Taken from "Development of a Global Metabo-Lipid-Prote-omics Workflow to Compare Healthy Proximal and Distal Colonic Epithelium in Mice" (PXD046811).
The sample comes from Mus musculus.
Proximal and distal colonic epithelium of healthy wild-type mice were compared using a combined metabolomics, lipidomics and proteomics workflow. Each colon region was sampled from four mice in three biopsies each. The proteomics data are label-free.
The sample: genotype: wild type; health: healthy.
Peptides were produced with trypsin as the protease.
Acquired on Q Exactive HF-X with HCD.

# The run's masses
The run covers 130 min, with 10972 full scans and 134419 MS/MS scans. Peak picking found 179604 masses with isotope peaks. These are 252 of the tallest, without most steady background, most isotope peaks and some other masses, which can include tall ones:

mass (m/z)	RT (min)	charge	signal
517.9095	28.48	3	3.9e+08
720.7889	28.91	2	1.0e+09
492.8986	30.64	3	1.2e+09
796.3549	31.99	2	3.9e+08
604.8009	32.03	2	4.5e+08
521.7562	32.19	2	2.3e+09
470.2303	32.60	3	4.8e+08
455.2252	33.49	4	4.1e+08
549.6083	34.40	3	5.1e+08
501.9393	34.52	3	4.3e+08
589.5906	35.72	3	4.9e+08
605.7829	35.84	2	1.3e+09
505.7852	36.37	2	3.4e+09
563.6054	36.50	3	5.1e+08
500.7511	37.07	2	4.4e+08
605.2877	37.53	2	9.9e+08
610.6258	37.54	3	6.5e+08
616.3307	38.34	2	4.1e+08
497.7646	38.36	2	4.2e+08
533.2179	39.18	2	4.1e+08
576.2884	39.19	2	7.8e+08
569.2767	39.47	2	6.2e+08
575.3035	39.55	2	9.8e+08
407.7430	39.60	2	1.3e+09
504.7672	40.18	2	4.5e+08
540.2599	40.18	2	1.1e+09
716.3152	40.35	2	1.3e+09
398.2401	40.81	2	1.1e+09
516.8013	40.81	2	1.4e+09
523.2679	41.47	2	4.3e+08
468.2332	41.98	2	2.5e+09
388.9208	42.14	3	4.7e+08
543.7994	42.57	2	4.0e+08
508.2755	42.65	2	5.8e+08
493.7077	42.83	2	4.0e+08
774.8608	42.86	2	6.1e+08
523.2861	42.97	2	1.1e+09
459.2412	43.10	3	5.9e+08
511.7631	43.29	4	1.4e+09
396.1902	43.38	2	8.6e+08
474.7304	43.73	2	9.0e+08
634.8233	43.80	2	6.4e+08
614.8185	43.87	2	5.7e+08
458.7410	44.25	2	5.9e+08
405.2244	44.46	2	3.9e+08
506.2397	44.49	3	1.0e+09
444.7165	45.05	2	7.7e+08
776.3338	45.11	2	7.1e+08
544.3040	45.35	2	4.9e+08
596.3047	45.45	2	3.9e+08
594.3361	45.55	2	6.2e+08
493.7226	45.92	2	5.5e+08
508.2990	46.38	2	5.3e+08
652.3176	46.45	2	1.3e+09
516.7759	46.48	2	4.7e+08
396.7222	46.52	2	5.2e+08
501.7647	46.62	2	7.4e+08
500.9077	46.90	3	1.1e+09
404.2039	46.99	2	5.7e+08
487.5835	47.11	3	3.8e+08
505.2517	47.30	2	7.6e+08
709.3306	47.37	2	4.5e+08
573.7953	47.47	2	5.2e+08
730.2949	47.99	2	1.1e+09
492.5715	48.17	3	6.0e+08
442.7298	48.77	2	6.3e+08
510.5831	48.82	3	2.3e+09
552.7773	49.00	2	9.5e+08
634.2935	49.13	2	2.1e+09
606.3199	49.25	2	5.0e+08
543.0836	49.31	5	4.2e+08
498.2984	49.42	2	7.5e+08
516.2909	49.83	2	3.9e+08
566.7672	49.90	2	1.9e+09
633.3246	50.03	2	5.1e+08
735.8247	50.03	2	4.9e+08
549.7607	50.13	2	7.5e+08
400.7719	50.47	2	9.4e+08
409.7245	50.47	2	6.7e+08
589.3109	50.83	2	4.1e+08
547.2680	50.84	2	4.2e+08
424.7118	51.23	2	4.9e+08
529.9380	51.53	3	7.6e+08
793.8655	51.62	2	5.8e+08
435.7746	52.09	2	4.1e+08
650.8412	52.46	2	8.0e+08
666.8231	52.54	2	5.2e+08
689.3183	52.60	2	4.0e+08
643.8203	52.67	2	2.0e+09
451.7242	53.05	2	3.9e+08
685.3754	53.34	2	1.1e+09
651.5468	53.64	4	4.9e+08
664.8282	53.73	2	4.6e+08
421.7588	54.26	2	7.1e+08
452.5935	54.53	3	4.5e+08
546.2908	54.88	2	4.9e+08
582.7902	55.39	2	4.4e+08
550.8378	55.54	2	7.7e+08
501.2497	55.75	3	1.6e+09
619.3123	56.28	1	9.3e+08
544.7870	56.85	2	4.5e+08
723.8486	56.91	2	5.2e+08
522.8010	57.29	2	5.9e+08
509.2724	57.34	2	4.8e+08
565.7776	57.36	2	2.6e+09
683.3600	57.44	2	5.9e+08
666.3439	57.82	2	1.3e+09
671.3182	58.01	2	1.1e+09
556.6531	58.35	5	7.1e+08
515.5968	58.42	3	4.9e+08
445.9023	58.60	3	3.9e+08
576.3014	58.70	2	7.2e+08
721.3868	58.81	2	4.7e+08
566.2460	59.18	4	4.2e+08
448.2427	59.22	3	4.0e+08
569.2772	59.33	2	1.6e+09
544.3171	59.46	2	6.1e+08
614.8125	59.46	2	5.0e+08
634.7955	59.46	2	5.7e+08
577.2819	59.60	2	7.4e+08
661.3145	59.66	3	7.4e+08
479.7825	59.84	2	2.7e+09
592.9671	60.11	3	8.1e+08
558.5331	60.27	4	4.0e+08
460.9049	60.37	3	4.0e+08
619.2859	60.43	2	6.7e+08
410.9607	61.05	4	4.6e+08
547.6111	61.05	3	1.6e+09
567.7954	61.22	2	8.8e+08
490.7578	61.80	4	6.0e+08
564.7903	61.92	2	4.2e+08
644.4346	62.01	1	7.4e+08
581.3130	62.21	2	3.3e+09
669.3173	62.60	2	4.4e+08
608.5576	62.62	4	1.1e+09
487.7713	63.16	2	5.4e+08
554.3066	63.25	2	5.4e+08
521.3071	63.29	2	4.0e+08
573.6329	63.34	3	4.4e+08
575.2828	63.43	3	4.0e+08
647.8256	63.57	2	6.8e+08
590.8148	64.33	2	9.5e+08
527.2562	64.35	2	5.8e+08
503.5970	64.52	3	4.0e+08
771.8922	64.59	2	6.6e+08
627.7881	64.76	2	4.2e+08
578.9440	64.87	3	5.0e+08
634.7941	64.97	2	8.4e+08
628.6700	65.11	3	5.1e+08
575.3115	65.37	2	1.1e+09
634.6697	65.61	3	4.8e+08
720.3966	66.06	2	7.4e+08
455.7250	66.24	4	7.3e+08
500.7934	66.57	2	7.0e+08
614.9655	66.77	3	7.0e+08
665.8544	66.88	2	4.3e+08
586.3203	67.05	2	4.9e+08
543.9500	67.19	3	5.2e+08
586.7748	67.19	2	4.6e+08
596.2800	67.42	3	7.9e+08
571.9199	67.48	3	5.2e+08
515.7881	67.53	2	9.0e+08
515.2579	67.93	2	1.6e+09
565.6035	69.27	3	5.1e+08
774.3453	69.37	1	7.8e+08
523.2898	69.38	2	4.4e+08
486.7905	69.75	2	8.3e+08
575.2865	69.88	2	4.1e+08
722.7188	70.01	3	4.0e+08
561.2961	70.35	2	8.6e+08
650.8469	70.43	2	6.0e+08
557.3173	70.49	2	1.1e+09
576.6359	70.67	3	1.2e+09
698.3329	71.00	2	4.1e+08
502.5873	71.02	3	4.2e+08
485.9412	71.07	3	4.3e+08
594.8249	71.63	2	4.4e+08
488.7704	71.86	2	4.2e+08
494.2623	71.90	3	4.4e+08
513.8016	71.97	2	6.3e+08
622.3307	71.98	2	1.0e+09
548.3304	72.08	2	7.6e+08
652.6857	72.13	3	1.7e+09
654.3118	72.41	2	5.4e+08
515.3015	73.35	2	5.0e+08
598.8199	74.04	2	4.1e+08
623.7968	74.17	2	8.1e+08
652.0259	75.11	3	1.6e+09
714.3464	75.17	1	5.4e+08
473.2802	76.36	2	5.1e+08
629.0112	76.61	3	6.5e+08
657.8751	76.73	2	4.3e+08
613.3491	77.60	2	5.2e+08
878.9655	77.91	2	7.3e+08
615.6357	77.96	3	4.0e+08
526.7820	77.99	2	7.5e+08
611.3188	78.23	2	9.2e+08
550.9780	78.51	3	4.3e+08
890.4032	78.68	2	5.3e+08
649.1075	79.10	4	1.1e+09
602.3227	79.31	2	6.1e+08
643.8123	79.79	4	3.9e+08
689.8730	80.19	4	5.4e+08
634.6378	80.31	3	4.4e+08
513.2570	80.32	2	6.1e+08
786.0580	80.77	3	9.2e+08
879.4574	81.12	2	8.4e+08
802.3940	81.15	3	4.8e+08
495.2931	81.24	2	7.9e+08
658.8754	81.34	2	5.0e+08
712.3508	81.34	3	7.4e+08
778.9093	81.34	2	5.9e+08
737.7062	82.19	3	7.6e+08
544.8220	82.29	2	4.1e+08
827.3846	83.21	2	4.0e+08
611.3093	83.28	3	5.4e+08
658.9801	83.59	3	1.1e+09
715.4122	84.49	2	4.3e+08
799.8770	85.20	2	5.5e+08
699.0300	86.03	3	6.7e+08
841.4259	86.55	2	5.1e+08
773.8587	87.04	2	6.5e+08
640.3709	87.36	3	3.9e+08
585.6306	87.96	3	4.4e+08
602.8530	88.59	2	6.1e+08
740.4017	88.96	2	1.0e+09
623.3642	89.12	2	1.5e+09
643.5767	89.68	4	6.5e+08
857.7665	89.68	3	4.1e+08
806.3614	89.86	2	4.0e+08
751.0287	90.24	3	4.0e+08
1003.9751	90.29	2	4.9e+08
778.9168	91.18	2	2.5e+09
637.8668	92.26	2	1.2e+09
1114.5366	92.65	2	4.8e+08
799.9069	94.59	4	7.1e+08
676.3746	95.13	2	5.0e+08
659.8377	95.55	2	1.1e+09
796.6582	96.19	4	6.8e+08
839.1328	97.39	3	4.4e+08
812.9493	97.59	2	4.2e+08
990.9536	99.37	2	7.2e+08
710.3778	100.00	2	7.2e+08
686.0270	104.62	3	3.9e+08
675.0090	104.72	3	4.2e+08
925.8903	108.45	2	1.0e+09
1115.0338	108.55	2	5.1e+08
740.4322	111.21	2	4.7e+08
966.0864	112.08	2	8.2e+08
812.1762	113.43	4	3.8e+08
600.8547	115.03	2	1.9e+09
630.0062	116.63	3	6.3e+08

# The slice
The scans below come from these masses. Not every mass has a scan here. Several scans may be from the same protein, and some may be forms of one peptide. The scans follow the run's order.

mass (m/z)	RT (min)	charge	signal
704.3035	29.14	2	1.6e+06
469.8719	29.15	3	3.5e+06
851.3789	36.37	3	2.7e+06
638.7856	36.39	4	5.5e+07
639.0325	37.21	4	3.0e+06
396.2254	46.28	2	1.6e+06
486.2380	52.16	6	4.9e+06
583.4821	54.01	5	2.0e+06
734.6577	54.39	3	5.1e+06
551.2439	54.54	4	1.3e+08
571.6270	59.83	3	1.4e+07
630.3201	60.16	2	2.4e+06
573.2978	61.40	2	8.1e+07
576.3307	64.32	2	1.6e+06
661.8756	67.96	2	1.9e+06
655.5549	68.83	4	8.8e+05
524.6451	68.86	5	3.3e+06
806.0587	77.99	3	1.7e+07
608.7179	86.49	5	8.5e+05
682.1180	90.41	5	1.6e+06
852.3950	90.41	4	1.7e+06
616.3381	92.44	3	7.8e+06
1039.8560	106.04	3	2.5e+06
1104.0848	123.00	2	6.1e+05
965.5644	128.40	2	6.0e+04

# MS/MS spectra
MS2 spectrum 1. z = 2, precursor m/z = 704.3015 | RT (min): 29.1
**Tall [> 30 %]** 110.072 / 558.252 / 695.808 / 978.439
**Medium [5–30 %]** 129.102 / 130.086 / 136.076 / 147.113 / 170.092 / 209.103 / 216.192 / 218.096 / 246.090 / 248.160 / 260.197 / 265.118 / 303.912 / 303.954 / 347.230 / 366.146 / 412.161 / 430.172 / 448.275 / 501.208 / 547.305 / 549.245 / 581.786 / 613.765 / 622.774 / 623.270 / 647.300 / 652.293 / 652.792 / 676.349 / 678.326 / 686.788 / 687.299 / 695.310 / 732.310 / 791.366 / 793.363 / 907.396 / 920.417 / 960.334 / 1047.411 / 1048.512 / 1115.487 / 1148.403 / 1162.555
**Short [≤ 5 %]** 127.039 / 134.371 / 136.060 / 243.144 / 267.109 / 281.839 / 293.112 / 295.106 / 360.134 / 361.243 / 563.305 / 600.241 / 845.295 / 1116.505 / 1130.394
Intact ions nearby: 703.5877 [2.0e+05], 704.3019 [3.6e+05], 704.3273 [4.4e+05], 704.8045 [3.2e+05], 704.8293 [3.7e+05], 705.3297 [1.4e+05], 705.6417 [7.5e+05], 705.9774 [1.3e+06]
Match: YEHANDDDTSLK
ID confidence: fairly high
From: Pyridoxal-dependent decarboxylase domain-containing protein 1 (Pdxdc1, Q99K01)
Peak identities: 147.113 y1; 260.197 y2; 347.230 y3; 448.275 y4; 563.305 y5; 678.326 y6; 793.363 y7; 907.396 y8; 978.439 y9; 1115.487 y10; 558.252 y10^2; 622.774 y11^2; 293.112 b2; 430.172 b3; 501.208 b4; 845.295 b7; 960.334 b8; 1148.403 b10; 129.102 y1-H2O; 130.086 y1-NH3; 549.245 y10-H2O^2; 613.765 y11-H2O^2; 412.161 b3-H2O; 1130.394 b10-H2O; 265.118 a2; 695.310 prec-H2O^2; 209.103 int(HA); 267.109 int(EH); 110.072 imm(H); 136.076 imm(Y); 623.270 y11^2 isotope
Probable second peptide in the scan: NMNKEDEGEITK (2+, m/z 704.33): 246.090 b2; 248.160 y2; 360.134 b3; 361.243 y3; 547.305 y5; 676.349 y6; 920.417 y8; 1047.411 b9; 1048.512 y9; 1162.555 y10

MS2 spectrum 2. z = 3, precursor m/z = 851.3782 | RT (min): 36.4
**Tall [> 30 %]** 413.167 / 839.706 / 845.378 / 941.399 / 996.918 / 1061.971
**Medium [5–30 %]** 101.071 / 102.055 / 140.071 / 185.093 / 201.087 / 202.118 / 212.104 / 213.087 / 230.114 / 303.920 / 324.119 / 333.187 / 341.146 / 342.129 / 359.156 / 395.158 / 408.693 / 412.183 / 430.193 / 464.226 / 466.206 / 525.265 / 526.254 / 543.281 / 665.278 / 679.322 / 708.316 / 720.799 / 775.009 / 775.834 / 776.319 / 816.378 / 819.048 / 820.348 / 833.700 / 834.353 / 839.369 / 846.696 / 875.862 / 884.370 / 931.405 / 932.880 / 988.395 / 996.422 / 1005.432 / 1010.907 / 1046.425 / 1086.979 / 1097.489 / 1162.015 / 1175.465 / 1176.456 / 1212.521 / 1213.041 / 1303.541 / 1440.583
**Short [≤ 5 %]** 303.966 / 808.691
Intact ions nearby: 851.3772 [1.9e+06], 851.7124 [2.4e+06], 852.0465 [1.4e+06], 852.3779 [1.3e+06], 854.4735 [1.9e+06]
Match: QTEALQNQAQHQEDDHSQMGTR
ID confidence: high
From: a variant or close relative of Pyridoxal-dependent decarboxylase domain-containing protein 1 (Pdxdc1, Q99K01)
Peak identities: 333.187 y3; 464.226 y4; 679.322 y6; 816.378 y7; 408.693 y7^2; 931.405 y8; 466.206 y8^2; 1046.425 y9; 1175.465 y10; 1303.541 y11; 1440.583 y12; 720.799 y12^2; 820.348 y14^2; 884.370 y15^2; 941.399 y16^2; 1005.432 y17^2; 1061.971 y18^2; 1097.489 y19^2; 1162.015 y20^2; 775.009 y20^3; 1212.521 y21^2; 808.691 y21^3; 230.114 b2; 359.156 b3; 430.193 b4; 543.281 b5; 775.834 y13-H2O^2; 776.319 y13-NH3^2; 875.862 y15-NH3^2; 932.880 y16-NH3^2; 996.422 y17-H2O^2; 996.918 y17-NH3^2; 212.104 b2-H2O; 213.087 b2-NH3; 341.146 b3-H2O; 342.129 b3-NH3; 412.183 b4-H2O; 413.167 b4-NH3; 525.265 b5-H2O; 526.254 b5-NH3; 101.071 a1; 202.118 a2; 845.378 prec-H2O^3; 201.087 int(EA); 102.055 imm(E)

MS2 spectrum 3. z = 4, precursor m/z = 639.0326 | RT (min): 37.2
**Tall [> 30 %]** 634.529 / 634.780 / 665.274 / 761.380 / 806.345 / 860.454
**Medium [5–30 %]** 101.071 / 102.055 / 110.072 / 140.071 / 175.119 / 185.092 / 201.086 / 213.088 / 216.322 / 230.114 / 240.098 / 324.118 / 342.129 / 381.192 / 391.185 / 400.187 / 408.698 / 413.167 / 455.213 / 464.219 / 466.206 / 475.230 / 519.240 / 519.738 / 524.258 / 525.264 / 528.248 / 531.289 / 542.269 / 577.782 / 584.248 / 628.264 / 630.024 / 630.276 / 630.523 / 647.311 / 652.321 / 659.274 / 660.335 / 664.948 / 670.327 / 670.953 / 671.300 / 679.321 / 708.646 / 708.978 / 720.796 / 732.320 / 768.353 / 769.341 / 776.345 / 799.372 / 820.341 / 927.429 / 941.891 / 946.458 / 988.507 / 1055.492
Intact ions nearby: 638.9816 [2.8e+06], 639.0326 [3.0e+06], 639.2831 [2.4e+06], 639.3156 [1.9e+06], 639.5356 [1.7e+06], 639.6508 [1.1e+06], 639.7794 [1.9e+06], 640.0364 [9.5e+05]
Relative to scan 2, the neutral mass is about 0.99 Da heavier. The peaks in common include that scan's b2, y4, y6, y7^2, y8^2, y12^2 and y14^2. Shifted by that mass, divided by the ion's charge: that scan's y16^2 to 941.891.
Match: QTEALQN(deam)QAQHQEDDHSQMGTR
ID confidence: fairly high
Other candidates: QTEALQNQ(deam)AQHQEDDHSQMGTR (very low)
Too few site-determining ions to place the modification firmly.
From: a variant or close relative of Pyridoxal-dependent decarboxylase domain-containing protein 1 (Pdxdc1, Q99K01)
Peak identities for the leading candidate: 175.119 y1; 464.219 y4; 679.321 y6; 408.698 y7^2; 466.206 y8^2; 720.796 y12^2; 820.341 y14^2; 941.891 y16^2; 628.264 y16^3; 670.953 y17^3; 708.646 y18^3; 732.320 y19^3; 230.114 b2; 400.187 y7-NH3^2; 213.088 b2-NH3; 342.129 b3-NH3; 413.167 b4-NH3; 525.264 b5-H2O; 768.353 b7-H2O; 769.341 b7-NH3; 101.071 a1; 634.529 prec-H2O^4; 634.780 prec-NH3^4; 102.055 imm(E); 110.072 imm(H); 708.978 y18^3 isotope

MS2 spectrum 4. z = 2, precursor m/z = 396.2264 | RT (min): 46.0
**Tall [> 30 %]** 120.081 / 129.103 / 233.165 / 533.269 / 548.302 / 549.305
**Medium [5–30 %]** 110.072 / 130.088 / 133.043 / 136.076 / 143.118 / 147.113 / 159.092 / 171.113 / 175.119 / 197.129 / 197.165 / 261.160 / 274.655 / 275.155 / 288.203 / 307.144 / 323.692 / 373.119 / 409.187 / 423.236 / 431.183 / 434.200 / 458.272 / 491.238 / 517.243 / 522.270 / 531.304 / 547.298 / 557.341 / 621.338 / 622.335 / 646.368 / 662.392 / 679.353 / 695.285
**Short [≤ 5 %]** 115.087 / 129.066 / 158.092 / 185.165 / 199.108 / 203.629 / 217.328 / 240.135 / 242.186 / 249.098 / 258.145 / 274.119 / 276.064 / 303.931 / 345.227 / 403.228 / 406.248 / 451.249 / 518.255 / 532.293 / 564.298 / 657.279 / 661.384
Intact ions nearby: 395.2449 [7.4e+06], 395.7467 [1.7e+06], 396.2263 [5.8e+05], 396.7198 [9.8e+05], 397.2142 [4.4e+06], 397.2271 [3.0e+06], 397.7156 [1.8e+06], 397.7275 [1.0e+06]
Match: GLVLM(ox)SR
ID confidence: low
From: Calnexin (Canx, P35564), if the peptide is right
Peak identities: 175.119 y1; 409.187 y3; 522.270 y4; 621.338 y5; 171.113 b2; 158.092 y1-NH3; 458.272 y4-CH4SO; 557.341 y5-CH4SO; 143.118 a2; 242.186 a3
Probable second peptide in the scan: C(cam)RNPEWGLR (3+, m/z 396.53): 288.203 y2; 345.227 y3; 431.183 b3; 531.304 y4; 657.279 b5

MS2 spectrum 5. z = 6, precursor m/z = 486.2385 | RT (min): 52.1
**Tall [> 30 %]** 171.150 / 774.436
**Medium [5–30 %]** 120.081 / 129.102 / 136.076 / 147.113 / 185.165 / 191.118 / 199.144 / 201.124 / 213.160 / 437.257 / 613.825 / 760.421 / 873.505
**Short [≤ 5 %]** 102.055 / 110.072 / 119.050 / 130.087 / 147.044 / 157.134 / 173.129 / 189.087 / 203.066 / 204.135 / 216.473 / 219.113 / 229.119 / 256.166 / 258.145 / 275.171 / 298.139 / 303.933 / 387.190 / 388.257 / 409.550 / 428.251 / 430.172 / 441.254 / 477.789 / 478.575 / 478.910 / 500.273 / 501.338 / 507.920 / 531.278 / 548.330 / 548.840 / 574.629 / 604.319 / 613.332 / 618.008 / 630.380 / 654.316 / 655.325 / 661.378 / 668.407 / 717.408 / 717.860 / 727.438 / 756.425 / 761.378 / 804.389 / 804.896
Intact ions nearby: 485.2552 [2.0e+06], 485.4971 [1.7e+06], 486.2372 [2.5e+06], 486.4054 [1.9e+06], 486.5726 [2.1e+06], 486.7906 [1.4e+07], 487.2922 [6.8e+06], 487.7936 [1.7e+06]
Match: YEHANDDDTSLKSDPEGEKIHTGLLK
ID confidence: low
From: Pyridoxal-dependent decarboxylase domain-containing protein 1 (Pdxdc1, Q99K01), if the peptide is right
Peak identities: 147.113 y1; 668.407 y6; 548.330 y10^2; 661.378 y12^2; 441.254 y12^3; 618.008 y17^3; 430.172 b3; 129.102 y1-H2O; 130.087 y1-NH3; 102.055 imm(E); 110.072 imm(H); 136.076 imm(Y)
Probable second peptide in the scan: VVGSELIQK (2+, m/z 486.79): 199.144 b2; 256.166 b3; 275.171 y2; 388.257 y3; 501.338 y4; 630.380 y5; 774.436 y7; 873.505 y8

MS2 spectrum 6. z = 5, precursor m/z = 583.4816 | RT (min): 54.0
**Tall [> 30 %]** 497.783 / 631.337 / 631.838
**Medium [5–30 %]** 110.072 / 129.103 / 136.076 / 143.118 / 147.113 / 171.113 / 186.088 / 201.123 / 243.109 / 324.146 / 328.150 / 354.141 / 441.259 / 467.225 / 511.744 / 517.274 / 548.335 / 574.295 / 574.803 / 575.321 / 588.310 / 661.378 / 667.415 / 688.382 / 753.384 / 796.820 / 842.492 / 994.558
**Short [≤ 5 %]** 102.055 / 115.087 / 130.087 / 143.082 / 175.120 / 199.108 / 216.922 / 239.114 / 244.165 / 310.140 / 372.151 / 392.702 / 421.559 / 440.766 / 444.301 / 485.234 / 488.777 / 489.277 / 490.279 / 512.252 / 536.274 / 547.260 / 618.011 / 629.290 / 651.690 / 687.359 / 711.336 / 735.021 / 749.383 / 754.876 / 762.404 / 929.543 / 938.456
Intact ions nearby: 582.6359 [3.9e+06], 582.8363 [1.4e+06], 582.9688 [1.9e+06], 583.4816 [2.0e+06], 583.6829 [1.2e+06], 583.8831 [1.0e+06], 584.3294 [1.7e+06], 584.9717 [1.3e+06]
Match: YEHAN(deam)DDDTSLKSDPEGEKIHTGLLK
ID confidence: low
From: Pyridoxal-dependent decarboxylase domain-containing protein 1 (Pdxdc1, Q99K01), if the peptide is right
Peak identities: 147.113 y1; 548.335 y10^2; 661.378 y12^2; 441.259 y12^3; 762.404 y14^2; 618.011 y17^3; 651.690 y18^3; 796.820 b14^2; 129.103 y1-H2O; 130.087 y1-NH3; 102.055 imm(E); 110.072 imm(H); 136.076 imm(Y)

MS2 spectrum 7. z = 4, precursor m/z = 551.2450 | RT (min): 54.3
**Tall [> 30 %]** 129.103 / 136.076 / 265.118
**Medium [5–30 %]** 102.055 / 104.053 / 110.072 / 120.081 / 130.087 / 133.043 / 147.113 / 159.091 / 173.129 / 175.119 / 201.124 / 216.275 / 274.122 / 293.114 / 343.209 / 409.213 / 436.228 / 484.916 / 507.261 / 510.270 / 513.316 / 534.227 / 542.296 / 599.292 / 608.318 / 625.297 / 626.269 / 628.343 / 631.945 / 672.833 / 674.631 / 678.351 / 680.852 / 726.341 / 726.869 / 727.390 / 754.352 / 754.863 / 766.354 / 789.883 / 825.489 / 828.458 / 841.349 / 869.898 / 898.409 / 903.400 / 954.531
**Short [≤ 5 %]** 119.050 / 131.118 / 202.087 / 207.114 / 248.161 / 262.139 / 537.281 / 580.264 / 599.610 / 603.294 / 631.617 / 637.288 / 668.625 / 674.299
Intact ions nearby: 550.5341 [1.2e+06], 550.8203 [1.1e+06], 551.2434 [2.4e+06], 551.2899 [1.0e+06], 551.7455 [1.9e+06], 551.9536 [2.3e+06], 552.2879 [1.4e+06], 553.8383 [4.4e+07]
Match: YENGC(cam)AYFHEEEREGLAK
ID confidence: fairly high
From: Pyridoxal-dependent decarboxylase domain-containing protein 1 (Pdxdc1, Q99K01)
Peak identities: 147.113 y1; 599.292 y10^2; 672.833 y11^2; 789.883 y13^2; 869.898 y14^2; 580.264 y14^3; 898.409 y15^2; 637.288 y16^3; 293.114 b2; 129.103 y1-H2O; 130.087 y1-NH3; 201.124 y2-NH3; 265.118 a2; 102.055 imm(E); 110.072 imm(H); 120.081 imm(F); 133.043 imm(C(cam)); 136.076 imm(Y)
Probable second peptide in the scan: IC(cam)TVDGIPAR (2+, m/z 551.29): 175.119 y1; 274.122 b2; 343.209 y3; 513.316 y5; 628.343 y6; 828.458 y8

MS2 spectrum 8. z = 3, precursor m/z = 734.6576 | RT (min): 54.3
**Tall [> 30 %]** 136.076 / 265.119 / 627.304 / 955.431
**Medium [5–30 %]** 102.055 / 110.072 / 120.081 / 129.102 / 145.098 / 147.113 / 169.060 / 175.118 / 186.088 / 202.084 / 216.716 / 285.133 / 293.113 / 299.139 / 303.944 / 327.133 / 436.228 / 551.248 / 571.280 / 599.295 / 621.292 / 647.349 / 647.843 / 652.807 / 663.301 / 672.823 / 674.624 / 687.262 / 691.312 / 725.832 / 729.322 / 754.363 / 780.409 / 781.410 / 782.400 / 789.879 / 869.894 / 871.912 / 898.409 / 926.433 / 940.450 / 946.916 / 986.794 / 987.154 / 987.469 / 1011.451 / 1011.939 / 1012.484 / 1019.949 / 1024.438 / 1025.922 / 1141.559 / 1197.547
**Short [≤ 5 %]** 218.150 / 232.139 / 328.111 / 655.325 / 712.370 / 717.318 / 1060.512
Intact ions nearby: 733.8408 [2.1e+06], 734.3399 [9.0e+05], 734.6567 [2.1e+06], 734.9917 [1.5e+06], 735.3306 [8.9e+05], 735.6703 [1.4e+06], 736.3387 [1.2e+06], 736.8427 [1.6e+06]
The same neutral mass as scan 7, at another charge and at about the same time. Shared peaks include scan 7's b2, y1, y10^2, y11^2, y13^2, y14^2 and y15^2.
Match: YENGC(cam)AYFHEEEREGLAK
ID confidence: high
From: Pyridoxal-dependent decarboxylase domain-containing protein 1 (Pdxdc1, Q99K01)
Peak identities: 147.113 y1; 218.150 y2; 1060.512 y9; 599.295 y10^2; 672.823 y11^2; 754.363 y12^2; 789.879 y13^2; 869.894 y14^2; 898.409 y15^2; 955.431 y16^2; 1019.949 y17^2; 293.113 b2; 129.102 y1-H2O; 946.916 y16-NH3^2; 1011.451 y17-NH3^2; 265.119 a2; 285.133 int(FH); 102.055 imm(E); 110.072 imm(H); 120.081 imm(F); 136.076 imm(Y)

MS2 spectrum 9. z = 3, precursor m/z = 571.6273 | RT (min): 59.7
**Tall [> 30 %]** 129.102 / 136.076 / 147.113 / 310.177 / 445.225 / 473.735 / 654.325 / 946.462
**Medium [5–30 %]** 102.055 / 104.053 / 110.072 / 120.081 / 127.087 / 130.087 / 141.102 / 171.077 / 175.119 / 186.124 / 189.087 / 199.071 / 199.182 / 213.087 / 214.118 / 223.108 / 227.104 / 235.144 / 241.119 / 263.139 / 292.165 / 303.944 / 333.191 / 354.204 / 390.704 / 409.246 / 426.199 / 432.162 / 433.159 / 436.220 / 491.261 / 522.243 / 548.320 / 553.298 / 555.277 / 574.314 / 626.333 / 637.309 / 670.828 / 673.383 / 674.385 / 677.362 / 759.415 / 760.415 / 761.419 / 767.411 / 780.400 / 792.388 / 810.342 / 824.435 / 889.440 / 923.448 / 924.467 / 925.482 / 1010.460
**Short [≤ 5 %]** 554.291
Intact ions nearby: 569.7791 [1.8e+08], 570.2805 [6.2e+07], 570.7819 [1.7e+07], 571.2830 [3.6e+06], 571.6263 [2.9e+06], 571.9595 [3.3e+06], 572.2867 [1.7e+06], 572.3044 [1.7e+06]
Match: KAFSGYLGPDESKWK
ID confidence: high
From: S-formylglutathione hydrolase (Esd, Q9R0P3)
Peak identities: 147.113 y1; 333.191 y2; 548.320 y4; 677.362 y5; 792.388 y6; 889.440 y7; 445.225 y7^2; 946.462 y8; 473.735 y8^2; 491.261 b5; 654.325 b6; 767.411 b7; 824.435 b8; 129.102 y1-H2O; 130.087 y1-NH3; 436.220 y7-H2O^2; 626.333 a6; 213.087 int(PD); 102.055 imm(E); 120.081 imm(F); 136.076 imm(Y)

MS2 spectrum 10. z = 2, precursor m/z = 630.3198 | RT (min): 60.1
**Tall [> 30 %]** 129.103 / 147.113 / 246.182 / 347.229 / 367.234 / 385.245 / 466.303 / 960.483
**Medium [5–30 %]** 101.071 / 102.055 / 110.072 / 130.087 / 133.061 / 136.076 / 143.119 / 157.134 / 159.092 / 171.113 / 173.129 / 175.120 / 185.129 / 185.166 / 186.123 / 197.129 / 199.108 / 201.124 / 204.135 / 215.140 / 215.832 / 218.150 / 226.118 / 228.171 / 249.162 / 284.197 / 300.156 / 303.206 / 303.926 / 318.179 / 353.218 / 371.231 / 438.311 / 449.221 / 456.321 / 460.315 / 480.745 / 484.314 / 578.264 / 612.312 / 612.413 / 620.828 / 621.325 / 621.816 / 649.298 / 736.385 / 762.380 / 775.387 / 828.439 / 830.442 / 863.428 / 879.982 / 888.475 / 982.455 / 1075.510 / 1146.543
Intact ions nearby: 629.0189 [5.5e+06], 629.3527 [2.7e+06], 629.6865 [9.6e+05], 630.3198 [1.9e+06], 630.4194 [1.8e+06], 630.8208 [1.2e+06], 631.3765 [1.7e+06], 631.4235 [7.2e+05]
Match: IADPTLAEMGKN
ID confidence: high
From: Pyridoxal-dependent decarboxylase domain-containing protein 1 (Pdxdc1, Q99K01)
Peak identities: 133.061 y1; 318.179 y3; 449.221 y4; 578.264 y5; 649.298 y6; 762.380 y7; 863.428 y8; 960.483 y9; 480.745 y9^2; 1075.510 y10; 1146.543 y11; 185.129 b2; 300.156 b3; 157.134 a2; 102.055 imm(E)

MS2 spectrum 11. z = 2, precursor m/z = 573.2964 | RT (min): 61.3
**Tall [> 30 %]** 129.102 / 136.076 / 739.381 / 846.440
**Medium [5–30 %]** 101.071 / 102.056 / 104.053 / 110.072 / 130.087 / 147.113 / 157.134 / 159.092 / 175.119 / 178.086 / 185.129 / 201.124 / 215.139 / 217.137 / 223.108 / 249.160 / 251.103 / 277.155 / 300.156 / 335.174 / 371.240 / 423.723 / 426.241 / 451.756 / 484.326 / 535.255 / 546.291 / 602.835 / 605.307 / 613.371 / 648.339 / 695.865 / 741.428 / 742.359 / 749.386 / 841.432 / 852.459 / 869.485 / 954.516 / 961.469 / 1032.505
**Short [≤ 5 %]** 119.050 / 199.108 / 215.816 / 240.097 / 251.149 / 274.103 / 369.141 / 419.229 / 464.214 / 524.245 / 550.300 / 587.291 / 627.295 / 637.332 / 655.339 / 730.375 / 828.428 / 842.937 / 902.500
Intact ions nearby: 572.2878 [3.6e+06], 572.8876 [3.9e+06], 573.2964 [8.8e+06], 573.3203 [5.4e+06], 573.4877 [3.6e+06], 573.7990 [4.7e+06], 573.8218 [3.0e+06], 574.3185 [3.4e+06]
Against scan 10, the neutral mass is about 114.05 Da lighter. Shared peaks include that scan's b2 and b3. Moved by the same mass: scan 10's y4 to 335.174 (y3 here), y5 to 464.214 (y4 here), y6 to 535.255 (y5 here), y7 to 648.339 (y6 here), y8 to 749.386 (y7 here).
Match: IADPTLAEMGK
ID confidence: high
From: Pyridoxal-dependent decarboxylase domain-containing protein 1 (Pdxdc1, Q99K01)
Peak identities: 147.113 y1; 335.174 y3; 464.214 y4; 535.255 y5; 648.339 y6; 749.386 y7; 846.440 y8; 423.723 y8^2; 961.469 y9; 1032.505 y10; 185.129 b2; 300.156 b3; 129.102 y1-H2O; 130.087 y1-NH3; 828.428 y8-H2O; 157.134 a2; 102.056 imm(E); 104.053 imm(M)
Probable second peptide in the scan: YLQQELPVR (2+, m/z 573.32): 175.119 y1; 277.155 b2; 371.240 y3; 484.326 y4; 613.371 y5; 741.428 y6; 869.485 y7

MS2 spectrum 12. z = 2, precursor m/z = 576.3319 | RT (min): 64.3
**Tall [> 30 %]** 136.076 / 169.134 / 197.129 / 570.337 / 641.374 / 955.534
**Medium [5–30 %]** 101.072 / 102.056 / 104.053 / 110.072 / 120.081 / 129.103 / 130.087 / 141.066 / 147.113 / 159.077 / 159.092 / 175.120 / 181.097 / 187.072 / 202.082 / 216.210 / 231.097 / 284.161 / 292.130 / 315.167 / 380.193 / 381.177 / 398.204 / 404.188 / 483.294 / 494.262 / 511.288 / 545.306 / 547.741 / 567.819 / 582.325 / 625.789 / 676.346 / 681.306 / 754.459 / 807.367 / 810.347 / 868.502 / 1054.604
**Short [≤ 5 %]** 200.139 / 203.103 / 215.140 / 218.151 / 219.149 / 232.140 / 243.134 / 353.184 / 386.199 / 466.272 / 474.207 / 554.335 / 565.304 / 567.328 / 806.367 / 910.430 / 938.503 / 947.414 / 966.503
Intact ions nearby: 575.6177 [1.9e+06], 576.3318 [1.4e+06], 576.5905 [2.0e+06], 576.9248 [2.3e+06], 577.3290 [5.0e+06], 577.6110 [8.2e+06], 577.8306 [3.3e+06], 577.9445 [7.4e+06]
Match: PVSNIAPAAVGR
ID confidence: high
From: Pyridoxal-dependent decarboxylase domain-containing protein 1 (Pdxdc1, Q99K01)
Peak identities: 175.120 y1; 232.140 y2; 570.337 y6; 641.374 y7; 754.459 y8; 868.502 y9; 955.534 y10; 1054.604 y11; 197.129 b2; 284.161 b3; 398.204 b4; 511.288 b5; 582.325 b6; 938.503 y10-NH3; 380.193 b4-H2O; 381.177 b4-NH3; 494.262 b5-NH3; 565.304 b6-NH3; 169.134 a2; 483.294 a5; 554.335 a6; 567.328 prec-H2O^2; 567.819 prec-NH3^2; 202.082 int(SN); 315.167 int(SNI)

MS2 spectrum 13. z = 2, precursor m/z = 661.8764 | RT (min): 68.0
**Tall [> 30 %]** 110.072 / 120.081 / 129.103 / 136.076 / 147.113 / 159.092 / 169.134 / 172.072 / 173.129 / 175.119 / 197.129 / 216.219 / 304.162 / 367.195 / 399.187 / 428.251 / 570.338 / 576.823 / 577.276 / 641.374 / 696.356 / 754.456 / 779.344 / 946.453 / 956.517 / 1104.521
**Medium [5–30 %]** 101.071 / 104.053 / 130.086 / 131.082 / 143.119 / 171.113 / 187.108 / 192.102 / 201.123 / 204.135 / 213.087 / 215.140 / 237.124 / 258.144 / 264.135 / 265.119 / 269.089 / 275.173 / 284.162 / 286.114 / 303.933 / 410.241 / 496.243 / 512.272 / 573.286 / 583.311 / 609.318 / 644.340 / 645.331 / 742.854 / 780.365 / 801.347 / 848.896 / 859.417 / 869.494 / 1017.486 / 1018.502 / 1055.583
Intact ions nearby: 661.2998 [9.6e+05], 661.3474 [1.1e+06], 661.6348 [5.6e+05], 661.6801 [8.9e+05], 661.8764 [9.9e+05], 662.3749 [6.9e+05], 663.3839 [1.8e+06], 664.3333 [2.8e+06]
Relative to scan 12, this peptide measures about 171.09 Da heavier. The peaks in common include scan 12's y1, y6, y7 and y8.
Match: AVPVSN(deam)IAPAAVGR
ID confidence: high
From: Pyridoxal-dependent decarboxylase domain-containing protein 1 (Pdxdc1, Q99K01)
Peak identities: 175.119 y1; 570.338 y6; 641.374 y7; 754.456 y8; 956.517 y10; 1055.583 y11; 576.823 y12^2; 171.113 b2; 143.119 a2; 284.162 int(PVS); 399.187 int(PVSN(deam)); 512.272 int(PVSN(deam)I); 583.311 int(PVSN(deam)IA)

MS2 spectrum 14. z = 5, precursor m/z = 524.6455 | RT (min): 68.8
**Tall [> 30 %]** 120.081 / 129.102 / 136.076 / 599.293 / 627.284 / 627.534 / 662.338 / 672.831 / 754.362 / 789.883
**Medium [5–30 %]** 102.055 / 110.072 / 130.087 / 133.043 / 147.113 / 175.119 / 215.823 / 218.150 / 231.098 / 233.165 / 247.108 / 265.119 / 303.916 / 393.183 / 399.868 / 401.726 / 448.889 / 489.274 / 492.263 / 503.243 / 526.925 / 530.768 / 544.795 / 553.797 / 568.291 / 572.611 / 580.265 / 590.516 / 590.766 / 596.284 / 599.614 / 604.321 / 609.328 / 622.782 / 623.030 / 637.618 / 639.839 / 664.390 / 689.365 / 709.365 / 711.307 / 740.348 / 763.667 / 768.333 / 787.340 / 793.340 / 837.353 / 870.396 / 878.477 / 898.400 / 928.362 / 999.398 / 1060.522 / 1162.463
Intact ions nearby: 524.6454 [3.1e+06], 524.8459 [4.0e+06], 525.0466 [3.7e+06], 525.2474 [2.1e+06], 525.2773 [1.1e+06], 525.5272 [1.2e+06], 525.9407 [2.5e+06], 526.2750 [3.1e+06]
Compared with scan 8, the neutral mass is about 417.24 Da heavier. Shared peaks include that scan's y1, y2, y9, y10^2, y11^2, y12^2, y13^2 and y15^2.
Match: IFRYEN(deam)GC(cam)AYFHEEEREGLAK
ID confidence: fairly high
From: Pyridoxal-dependent decarboxylase domain-containing protein 1 (Pdxdc1, Q99K01)
Peak identities: 147.113 y1; 218.150 y2; 401.726 y7^2; 1060.522 y9; 530.768 y9^2; 599.293 y10^2; 399.868 y10^3; 672.831 y11^2; 448.889 y11^3; 754.362 y12^2; 503.243 y12^3; 789.883 y13^2; 526.925 y13^3; 580.265 y14^3; 898.400 y15^2; 637.618 y16^3; 709.365 b5; 763.667 b18^3; 129.102 y1-H2O; 130.087 y1-NH3; 233.165 a2; 596.284 int(FRYE); 102.055 imm(E); 110.072 imm(H); 120.081 imm(F); 133.043 imm(C(cam)); 136.076 imm(Y)

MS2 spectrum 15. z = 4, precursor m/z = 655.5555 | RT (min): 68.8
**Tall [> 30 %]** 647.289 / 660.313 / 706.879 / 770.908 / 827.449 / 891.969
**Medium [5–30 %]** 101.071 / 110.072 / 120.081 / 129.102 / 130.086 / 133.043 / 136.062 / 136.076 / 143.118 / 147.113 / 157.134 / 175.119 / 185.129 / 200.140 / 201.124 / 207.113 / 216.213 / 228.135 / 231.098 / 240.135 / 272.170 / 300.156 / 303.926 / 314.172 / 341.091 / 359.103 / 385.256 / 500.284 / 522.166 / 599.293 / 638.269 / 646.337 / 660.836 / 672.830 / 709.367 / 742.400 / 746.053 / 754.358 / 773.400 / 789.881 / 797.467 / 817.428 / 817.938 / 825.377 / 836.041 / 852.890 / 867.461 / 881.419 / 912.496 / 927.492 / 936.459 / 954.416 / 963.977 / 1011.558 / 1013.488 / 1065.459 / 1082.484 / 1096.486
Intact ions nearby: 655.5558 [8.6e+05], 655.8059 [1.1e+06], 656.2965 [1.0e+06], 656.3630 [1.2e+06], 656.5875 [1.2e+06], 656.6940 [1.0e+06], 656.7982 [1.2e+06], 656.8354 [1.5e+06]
Match: IFRYEN(deam)GC(cam)AYFHEEEREGLAK
ID confidence: low
From: Pyridoxal-dependent decarboxylase domain-containing protein 1 (Pdxdc1, Q99K01), if the peptide is right
Peak identities: 147.113 y1; 599.293 y10^2; 672.830 y11^2; 754.358 y12^2; 789.881 y13^2; 836.041 y20^3; 709.367 b5; 881.419 b7; 638.269 b10^2; 129.102 y1-H2O; 130.086 y1-NH3; 200.140 y2-H2O; 201.124 y2-NH3; 110.072 imm(H); 120.081 imm(F); 133.043 imm(C(cam)); 136.076 imm(Y)

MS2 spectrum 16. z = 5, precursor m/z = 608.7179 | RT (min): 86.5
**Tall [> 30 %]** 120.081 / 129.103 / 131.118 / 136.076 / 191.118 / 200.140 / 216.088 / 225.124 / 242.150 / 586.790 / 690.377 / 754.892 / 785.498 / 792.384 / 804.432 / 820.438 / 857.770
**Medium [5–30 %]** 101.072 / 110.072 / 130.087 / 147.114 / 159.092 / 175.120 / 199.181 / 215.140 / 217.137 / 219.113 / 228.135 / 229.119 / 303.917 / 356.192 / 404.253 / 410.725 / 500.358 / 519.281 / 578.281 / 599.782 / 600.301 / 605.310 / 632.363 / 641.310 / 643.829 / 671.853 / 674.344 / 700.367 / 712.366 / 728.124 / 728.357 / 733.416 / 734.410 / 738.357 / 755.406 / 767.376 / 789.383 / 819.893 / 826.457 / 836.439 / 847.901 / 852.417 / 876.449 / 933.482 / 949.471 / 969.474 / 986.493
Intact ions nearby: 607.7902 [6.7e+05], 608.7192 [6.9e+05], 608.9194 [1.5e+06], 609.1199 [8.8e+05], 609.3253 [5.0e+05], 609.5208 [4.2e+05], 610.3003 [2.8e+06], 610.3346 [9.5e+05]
Match: IQNIGEQGHM(ox)ALLGHSLGAYISTLDKEK
ID confidence: fairly high
From: Pyridoxal-dependent decarboxylase domain-containing protein 1 (Pdxdc1, Q99K01)
Peak identities: 147.114 y1; 404.253 y3; 519.281 y4; 632.363 y5; 733.416 y6; 820.438 y7; 410.725 y7^2; 857.770 y24^3; 933.482 y26^3; 242.150 b2; 356.192 b3; 129.103 y1-H2O; 130.087 y1-NH3; 225.124 b2-NH3; 605.310 prec-NH3^5; 101.072 imm(Q); 110.072 imm(H); 136.076 imm(Y)

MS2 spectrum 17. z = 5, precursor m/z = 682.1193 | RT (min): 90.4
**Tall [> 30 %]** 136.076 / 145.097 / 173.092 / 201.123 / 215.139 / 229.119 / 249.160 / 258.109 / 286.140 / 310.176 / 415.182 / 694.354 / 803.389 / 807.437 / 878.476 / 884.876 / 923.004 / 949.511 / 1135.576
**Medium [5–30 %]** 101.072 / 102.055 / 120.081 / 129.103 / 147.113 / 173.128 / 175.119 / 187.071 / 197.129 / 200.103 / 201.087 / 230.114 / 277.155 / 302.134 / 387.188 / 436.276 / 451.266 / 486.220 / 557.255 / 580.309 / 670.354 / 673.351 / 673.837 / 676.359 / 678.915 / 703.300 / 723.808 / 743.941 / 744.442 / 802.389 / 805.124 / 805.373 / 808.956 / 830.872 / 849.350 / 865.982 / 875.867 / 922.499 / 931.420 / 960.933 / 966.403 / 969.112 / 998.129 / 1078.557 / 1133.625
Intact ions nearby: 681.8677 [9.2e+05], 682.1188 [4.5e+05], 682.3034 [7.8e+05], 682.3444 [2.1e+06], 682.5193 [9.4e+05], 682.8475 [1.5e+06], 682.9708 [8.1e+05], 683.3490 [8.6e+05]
Match: TAELSLDQFHDKTPYTIMFGPDKC(cam)GEDYK
ID confidence: fairly high
From: Calnexin (Canx, P35564)
Peak identities: 147.113 y1; 310.176 y2; 723.808 y12^2; 830.872 y14^2; 960.933 y16^2; 931.420 y23^3; 969.112 y24^3; 998.129 y25^3; 173.092 b2; 302.134 b3; 129.103 y1-H2O; 145.097 a2; 101.072 imm(Q); 102.055 imm(E); 120.081 imm(F); 136.076 imm(Y)

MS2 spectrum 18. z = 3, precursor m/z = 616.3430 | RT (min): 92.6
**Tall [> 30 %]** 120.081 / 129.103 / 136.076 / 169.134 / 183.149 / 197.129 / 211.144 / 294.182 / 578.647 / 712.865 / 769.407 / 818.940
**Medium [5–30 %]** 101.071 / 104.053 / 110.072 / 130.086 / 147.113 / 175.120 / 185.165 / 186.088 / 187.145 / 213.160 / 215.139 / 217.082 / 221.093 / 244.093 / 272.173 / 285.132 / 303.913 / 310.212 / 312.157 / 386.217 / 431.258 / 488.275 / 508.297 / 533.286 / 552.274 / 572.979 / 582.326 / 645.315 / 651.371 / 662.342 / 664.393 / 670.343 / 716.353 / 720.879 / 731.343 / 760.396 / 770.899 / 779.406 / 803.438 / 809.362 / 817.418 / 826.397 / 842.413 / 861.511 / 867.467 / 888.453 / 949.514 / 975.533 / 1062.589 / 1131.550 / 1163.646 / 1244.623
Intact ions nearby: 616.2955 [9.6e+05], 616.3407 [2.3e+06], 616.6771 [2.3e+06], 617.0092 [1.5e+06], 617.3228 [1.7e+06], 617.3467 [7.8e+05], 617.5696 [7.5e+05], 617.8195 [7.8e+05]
Match: LPVLTC(cam)TLQLREEFK
ID confidence: high
From: Pyridoxal-dependent decarboxylase domain-containing protein 1 (Pdxdc1, Q99K01)
Peak identities: 147.113 y1; 294.182 y2; 949.514 y7; 1062.589 y8; 1163.646 y9; 582.326 y9^2; 662.342 y10^2; 712.865 y11^2; 769.407 y12^2; 818.940 y13^2; 867.467 y14^2; 578.647 y14^3; 211.144 b2; 310.212 b3; 129.103 y1-H2O; 130.086 y1-NH3; 803.438 y6-H2O; 760.396 y12-H2O^2; 183.149 a2; 169.134 int(PV-CO); 185.165 int(VL-CO); 187.145 int(LT-CO); 197.129 int(PV); 213.160 int(VL); 215.139 int(LT); 101.071 imm(Q); 120.081 imm(F)

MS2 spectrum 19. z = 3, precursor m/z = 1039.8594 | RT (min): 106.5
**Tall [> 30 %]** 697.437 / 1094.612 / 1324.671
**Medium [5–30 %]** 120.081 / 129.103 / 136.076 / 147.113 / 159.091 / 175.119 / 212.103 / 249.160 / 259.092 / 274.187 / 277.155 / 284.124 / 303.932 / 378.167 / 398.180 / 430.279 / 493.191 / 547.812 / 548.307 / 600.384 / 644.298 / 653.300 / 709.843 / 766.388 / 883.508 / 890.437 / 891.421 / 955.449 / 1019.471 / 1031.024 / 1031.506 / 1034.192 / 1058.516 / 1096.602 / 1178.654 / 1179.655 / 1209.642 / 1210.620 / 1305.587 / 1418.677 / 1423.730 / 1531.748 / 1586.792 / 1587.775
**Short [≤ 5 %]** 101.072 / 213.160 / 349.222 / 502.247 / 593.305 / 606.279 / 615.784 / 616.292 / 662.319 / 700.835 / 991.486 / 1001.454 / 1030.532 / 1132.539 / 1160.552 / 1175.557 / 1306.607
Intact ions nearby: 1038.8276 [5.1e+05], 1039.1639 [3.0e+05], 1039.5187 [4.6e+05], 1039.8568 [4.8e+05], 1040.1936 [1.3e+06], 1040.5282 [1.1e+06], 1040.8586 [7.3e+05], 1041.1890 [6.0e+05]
Match: EEFKQEVEGTAGLLYVDDPNWPGIGVVR
ID confidence: high
From: Pyridoxal-dependent decarboxylase domain-containing protein 1 (Pdxdc1, Q99K01)
Peak identities: 175.119 y1; 274.187 y2; 430.279 y4; 600.384 y6; 697.437 y7; 349.222 y7^2; 883.508 y8; 1094.612 y10; 547.812 y10^2; 1209.642 y11; 1324.671 y12; 1423.730 y13; 1586.792 y14; 259.092 b2; 662.319 b5; 890.437 b7; 1019.471 b8; 1305.587 b12; 653.300 b12^2; 1418.677 b13; 709.843 b13^2; 1531.748 b14; 766.388 b14^2; 644.298 b5-H2O; 1001.454 b8-H2O; 615.784 b11-H2O^2; 700.835 b13-H2O^2; 378.167 a3; 1034.192 prec-NH3^3; 212.103 int(PN); 249.160 int(LY-CO); 277.155 int(LY); 398.180 int(PNW); 493.191 int(YVDD); 101.072 imm(Q); 120.081 imm(F); 136.076 imm(Y); 159.091 imm(W)

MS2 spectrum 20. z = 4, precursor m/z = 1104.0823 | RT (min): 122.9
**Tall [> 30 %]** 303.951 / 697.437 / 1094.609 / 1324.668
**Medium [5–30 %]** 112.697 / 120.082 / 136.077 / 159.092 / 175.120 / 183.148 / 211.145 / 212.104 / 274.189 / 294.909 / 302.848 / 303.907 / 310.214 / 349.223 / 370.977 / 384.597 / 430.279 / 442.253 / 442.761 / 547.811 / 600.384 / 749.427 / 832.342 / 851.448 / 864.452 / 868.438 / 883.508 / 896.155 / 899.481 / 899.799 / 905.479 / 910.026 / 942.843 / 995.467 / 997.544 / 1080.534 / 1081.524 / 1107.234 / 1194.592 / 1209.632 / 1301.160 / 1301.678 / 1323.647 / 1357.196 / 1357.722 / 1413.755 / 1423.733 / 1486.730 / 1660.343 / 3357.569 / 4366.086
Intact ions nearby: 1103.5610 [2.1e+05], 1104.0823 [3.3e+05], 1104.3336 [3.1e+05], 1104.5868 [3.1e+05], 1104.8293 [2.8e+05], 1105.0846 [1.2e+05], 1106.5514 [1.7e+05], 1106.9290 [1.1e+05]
Match: LPVLTC(cam)TLQLREEFKQEVEGTAGLLYVDDPNWPGIGVVR at M+1
ID confidence: very low
Other candidates: LPVLTC(cam)TLQ(deam)LREEFKQEVEGTAGLLYVDDPNWPGIGVVR (very low); LPVLTC(cam)TLQLREEFKQ(deam)EVEGTAGLLYVDDPNWPGIGVVR (very low)
Deamidation and a 13C precursor both add about 1 Da.
From: Pyridoxal-dependent decarboxylase domain-containing protein 1 (Pdxdc1, Q99K01)
Peak identities for the leading candidate: 175.120 y1; 274.189 y2; 430.279 y4; 600.384 y6; 697.437 y7; 349.223 y7^2; 883.508 y8; 1094.609 y10; 547.811 y10^2; 1209.632 y11; 1324.668 y12; 1423.733 y13; 211.145 b2; 310.214 b3; 1413.755 b25^2; 942.843 b25^3; 183.148 a2; 212.104 int(PN); 120.082 imm(F); 136.077 imm(Y); 159.092 imm(W)

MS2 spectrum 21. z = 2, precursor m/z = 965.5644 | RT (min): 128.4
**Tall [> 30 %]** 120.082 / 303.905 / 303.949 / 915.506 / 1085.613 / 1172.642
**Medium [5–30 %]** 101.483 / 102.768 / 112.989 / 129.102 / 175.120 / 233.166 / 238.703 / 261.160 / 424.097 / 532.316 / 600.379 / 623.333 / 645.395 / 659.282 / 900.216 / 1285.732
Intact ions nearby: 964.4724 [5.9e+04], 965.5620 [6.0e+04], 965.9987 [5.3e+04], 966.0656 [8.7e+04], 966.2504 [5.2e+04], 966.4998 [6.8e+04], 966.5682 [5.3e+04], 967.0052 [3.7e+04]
Match: FLLTGLLSGLPSPQFAIR
ID confidence: fairly high
From: WD repeat-containing protein 11 (Wdr11, Q8K1X1)
Peak identities: 175.120 y1; 915.506 y8; 1085.613 y10; 1172.642 y11; 1285.732 y12; 261.160 b2; 532.316 b5; 645.395 b6; 233.166 a2; 120.082 imm(F)

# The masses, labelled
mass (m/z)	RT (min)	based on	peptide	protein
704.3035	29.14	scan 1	YEHANDDDTSLK	Pdxdc1
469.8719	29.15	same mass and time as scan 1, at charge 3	YEHANDDDTSLK	Pdxdc1
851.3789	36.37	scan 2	QTEALQNQAQHQEDDHSQMGTR	a variant or close relative of Pdxdc1
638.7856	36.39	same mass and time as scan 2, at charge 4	QTEALQNQAQHQEDDHSQMGTR	a variant or close relative of Pdxdc1
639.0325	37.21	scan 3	QTEALQN(deam)QAQHQEDDHSQMGTR (site uncertain)	a variant or close relative of Pdxdc1
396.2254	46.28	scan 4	GLVLM(ox)SR (uncertain)	Canx, if the peptide is right
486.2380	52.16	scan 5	YEHANDDDTSLKSDPEGEKIHTGLLK (uncertain)	Pdxdc1, if the peptide is right
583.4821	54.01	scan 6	YEHAN(deam)DDDTSLKSDPEGEKIHTGLLK (only a guess)	Pdxdc1, if the peptide is right
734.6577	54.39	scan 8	YENGC(cam)AYFHEEEREGLAK	Pdxdc1
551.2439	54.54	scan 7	YENGC(cam)AYFHEEEREGLAK	Pdxdc1
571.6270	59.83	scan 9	KAFSGYLGPDESKWK	Esd
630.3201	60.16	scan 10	IADPTLAEMGKN	Pdxdc1
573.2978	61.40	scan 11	IADPTLAEMGK	Pdxdc1
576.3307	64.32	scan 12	PVSNIAPAAVGR	Pdxdc1
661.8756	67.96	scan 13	AVPVSN(deam)IAPAAVGR	Pdxdc1
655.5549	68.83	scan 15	IFRYEN(deam)GC(cam)AYFHEEEREGLAK (only a guess)	Pdxdc1, if the peptide is right
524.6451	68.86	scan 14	IFRYEN(deam)GC(cam)AYFHEEEREGLAK	Pdxdc1
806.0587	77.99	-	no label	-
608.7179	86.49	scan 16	IQNIGEQGHM(ox)ALLGHSLGAYISTLDKEK	Pdxdc1
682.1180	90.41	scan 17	TAELSLDQFHDKTPYTIMFGPDKC(cam)GEDYK	Canx
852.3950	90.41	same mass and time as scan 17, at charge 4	TAELSLDQFHDKTPYTIMFGPDKC(cam)GEDYK	Canx
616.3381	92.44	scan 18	LPVLTC(cam)TLQLREEFK	Pdxdc1
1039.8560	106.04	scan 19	EEFKQEVEGTAGLLYVDDPNWPGIGVVR	Pdxdc1
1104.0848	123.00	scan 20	LPVLTC(cam)TLQLREEFKQEVEGTAGLLYVDDPNWPGIGVVR at M+1 (uncertain)	Pdxdc1
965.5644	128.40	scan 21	FLLTGLLSGLPSPQFAIR	Wdr11

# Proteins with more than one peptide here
- Scans 1, 2, 3, 7, 8, 10, 11, 12, 13, 14, 16, 18, 19 and 20: 12 peptides of Pyridoxal-dependent decarboxylase domain-containing protein 1 (Pdxdc1, Q99K01) or of its close relatives. Scans 5, 6 and 15 may belong here too.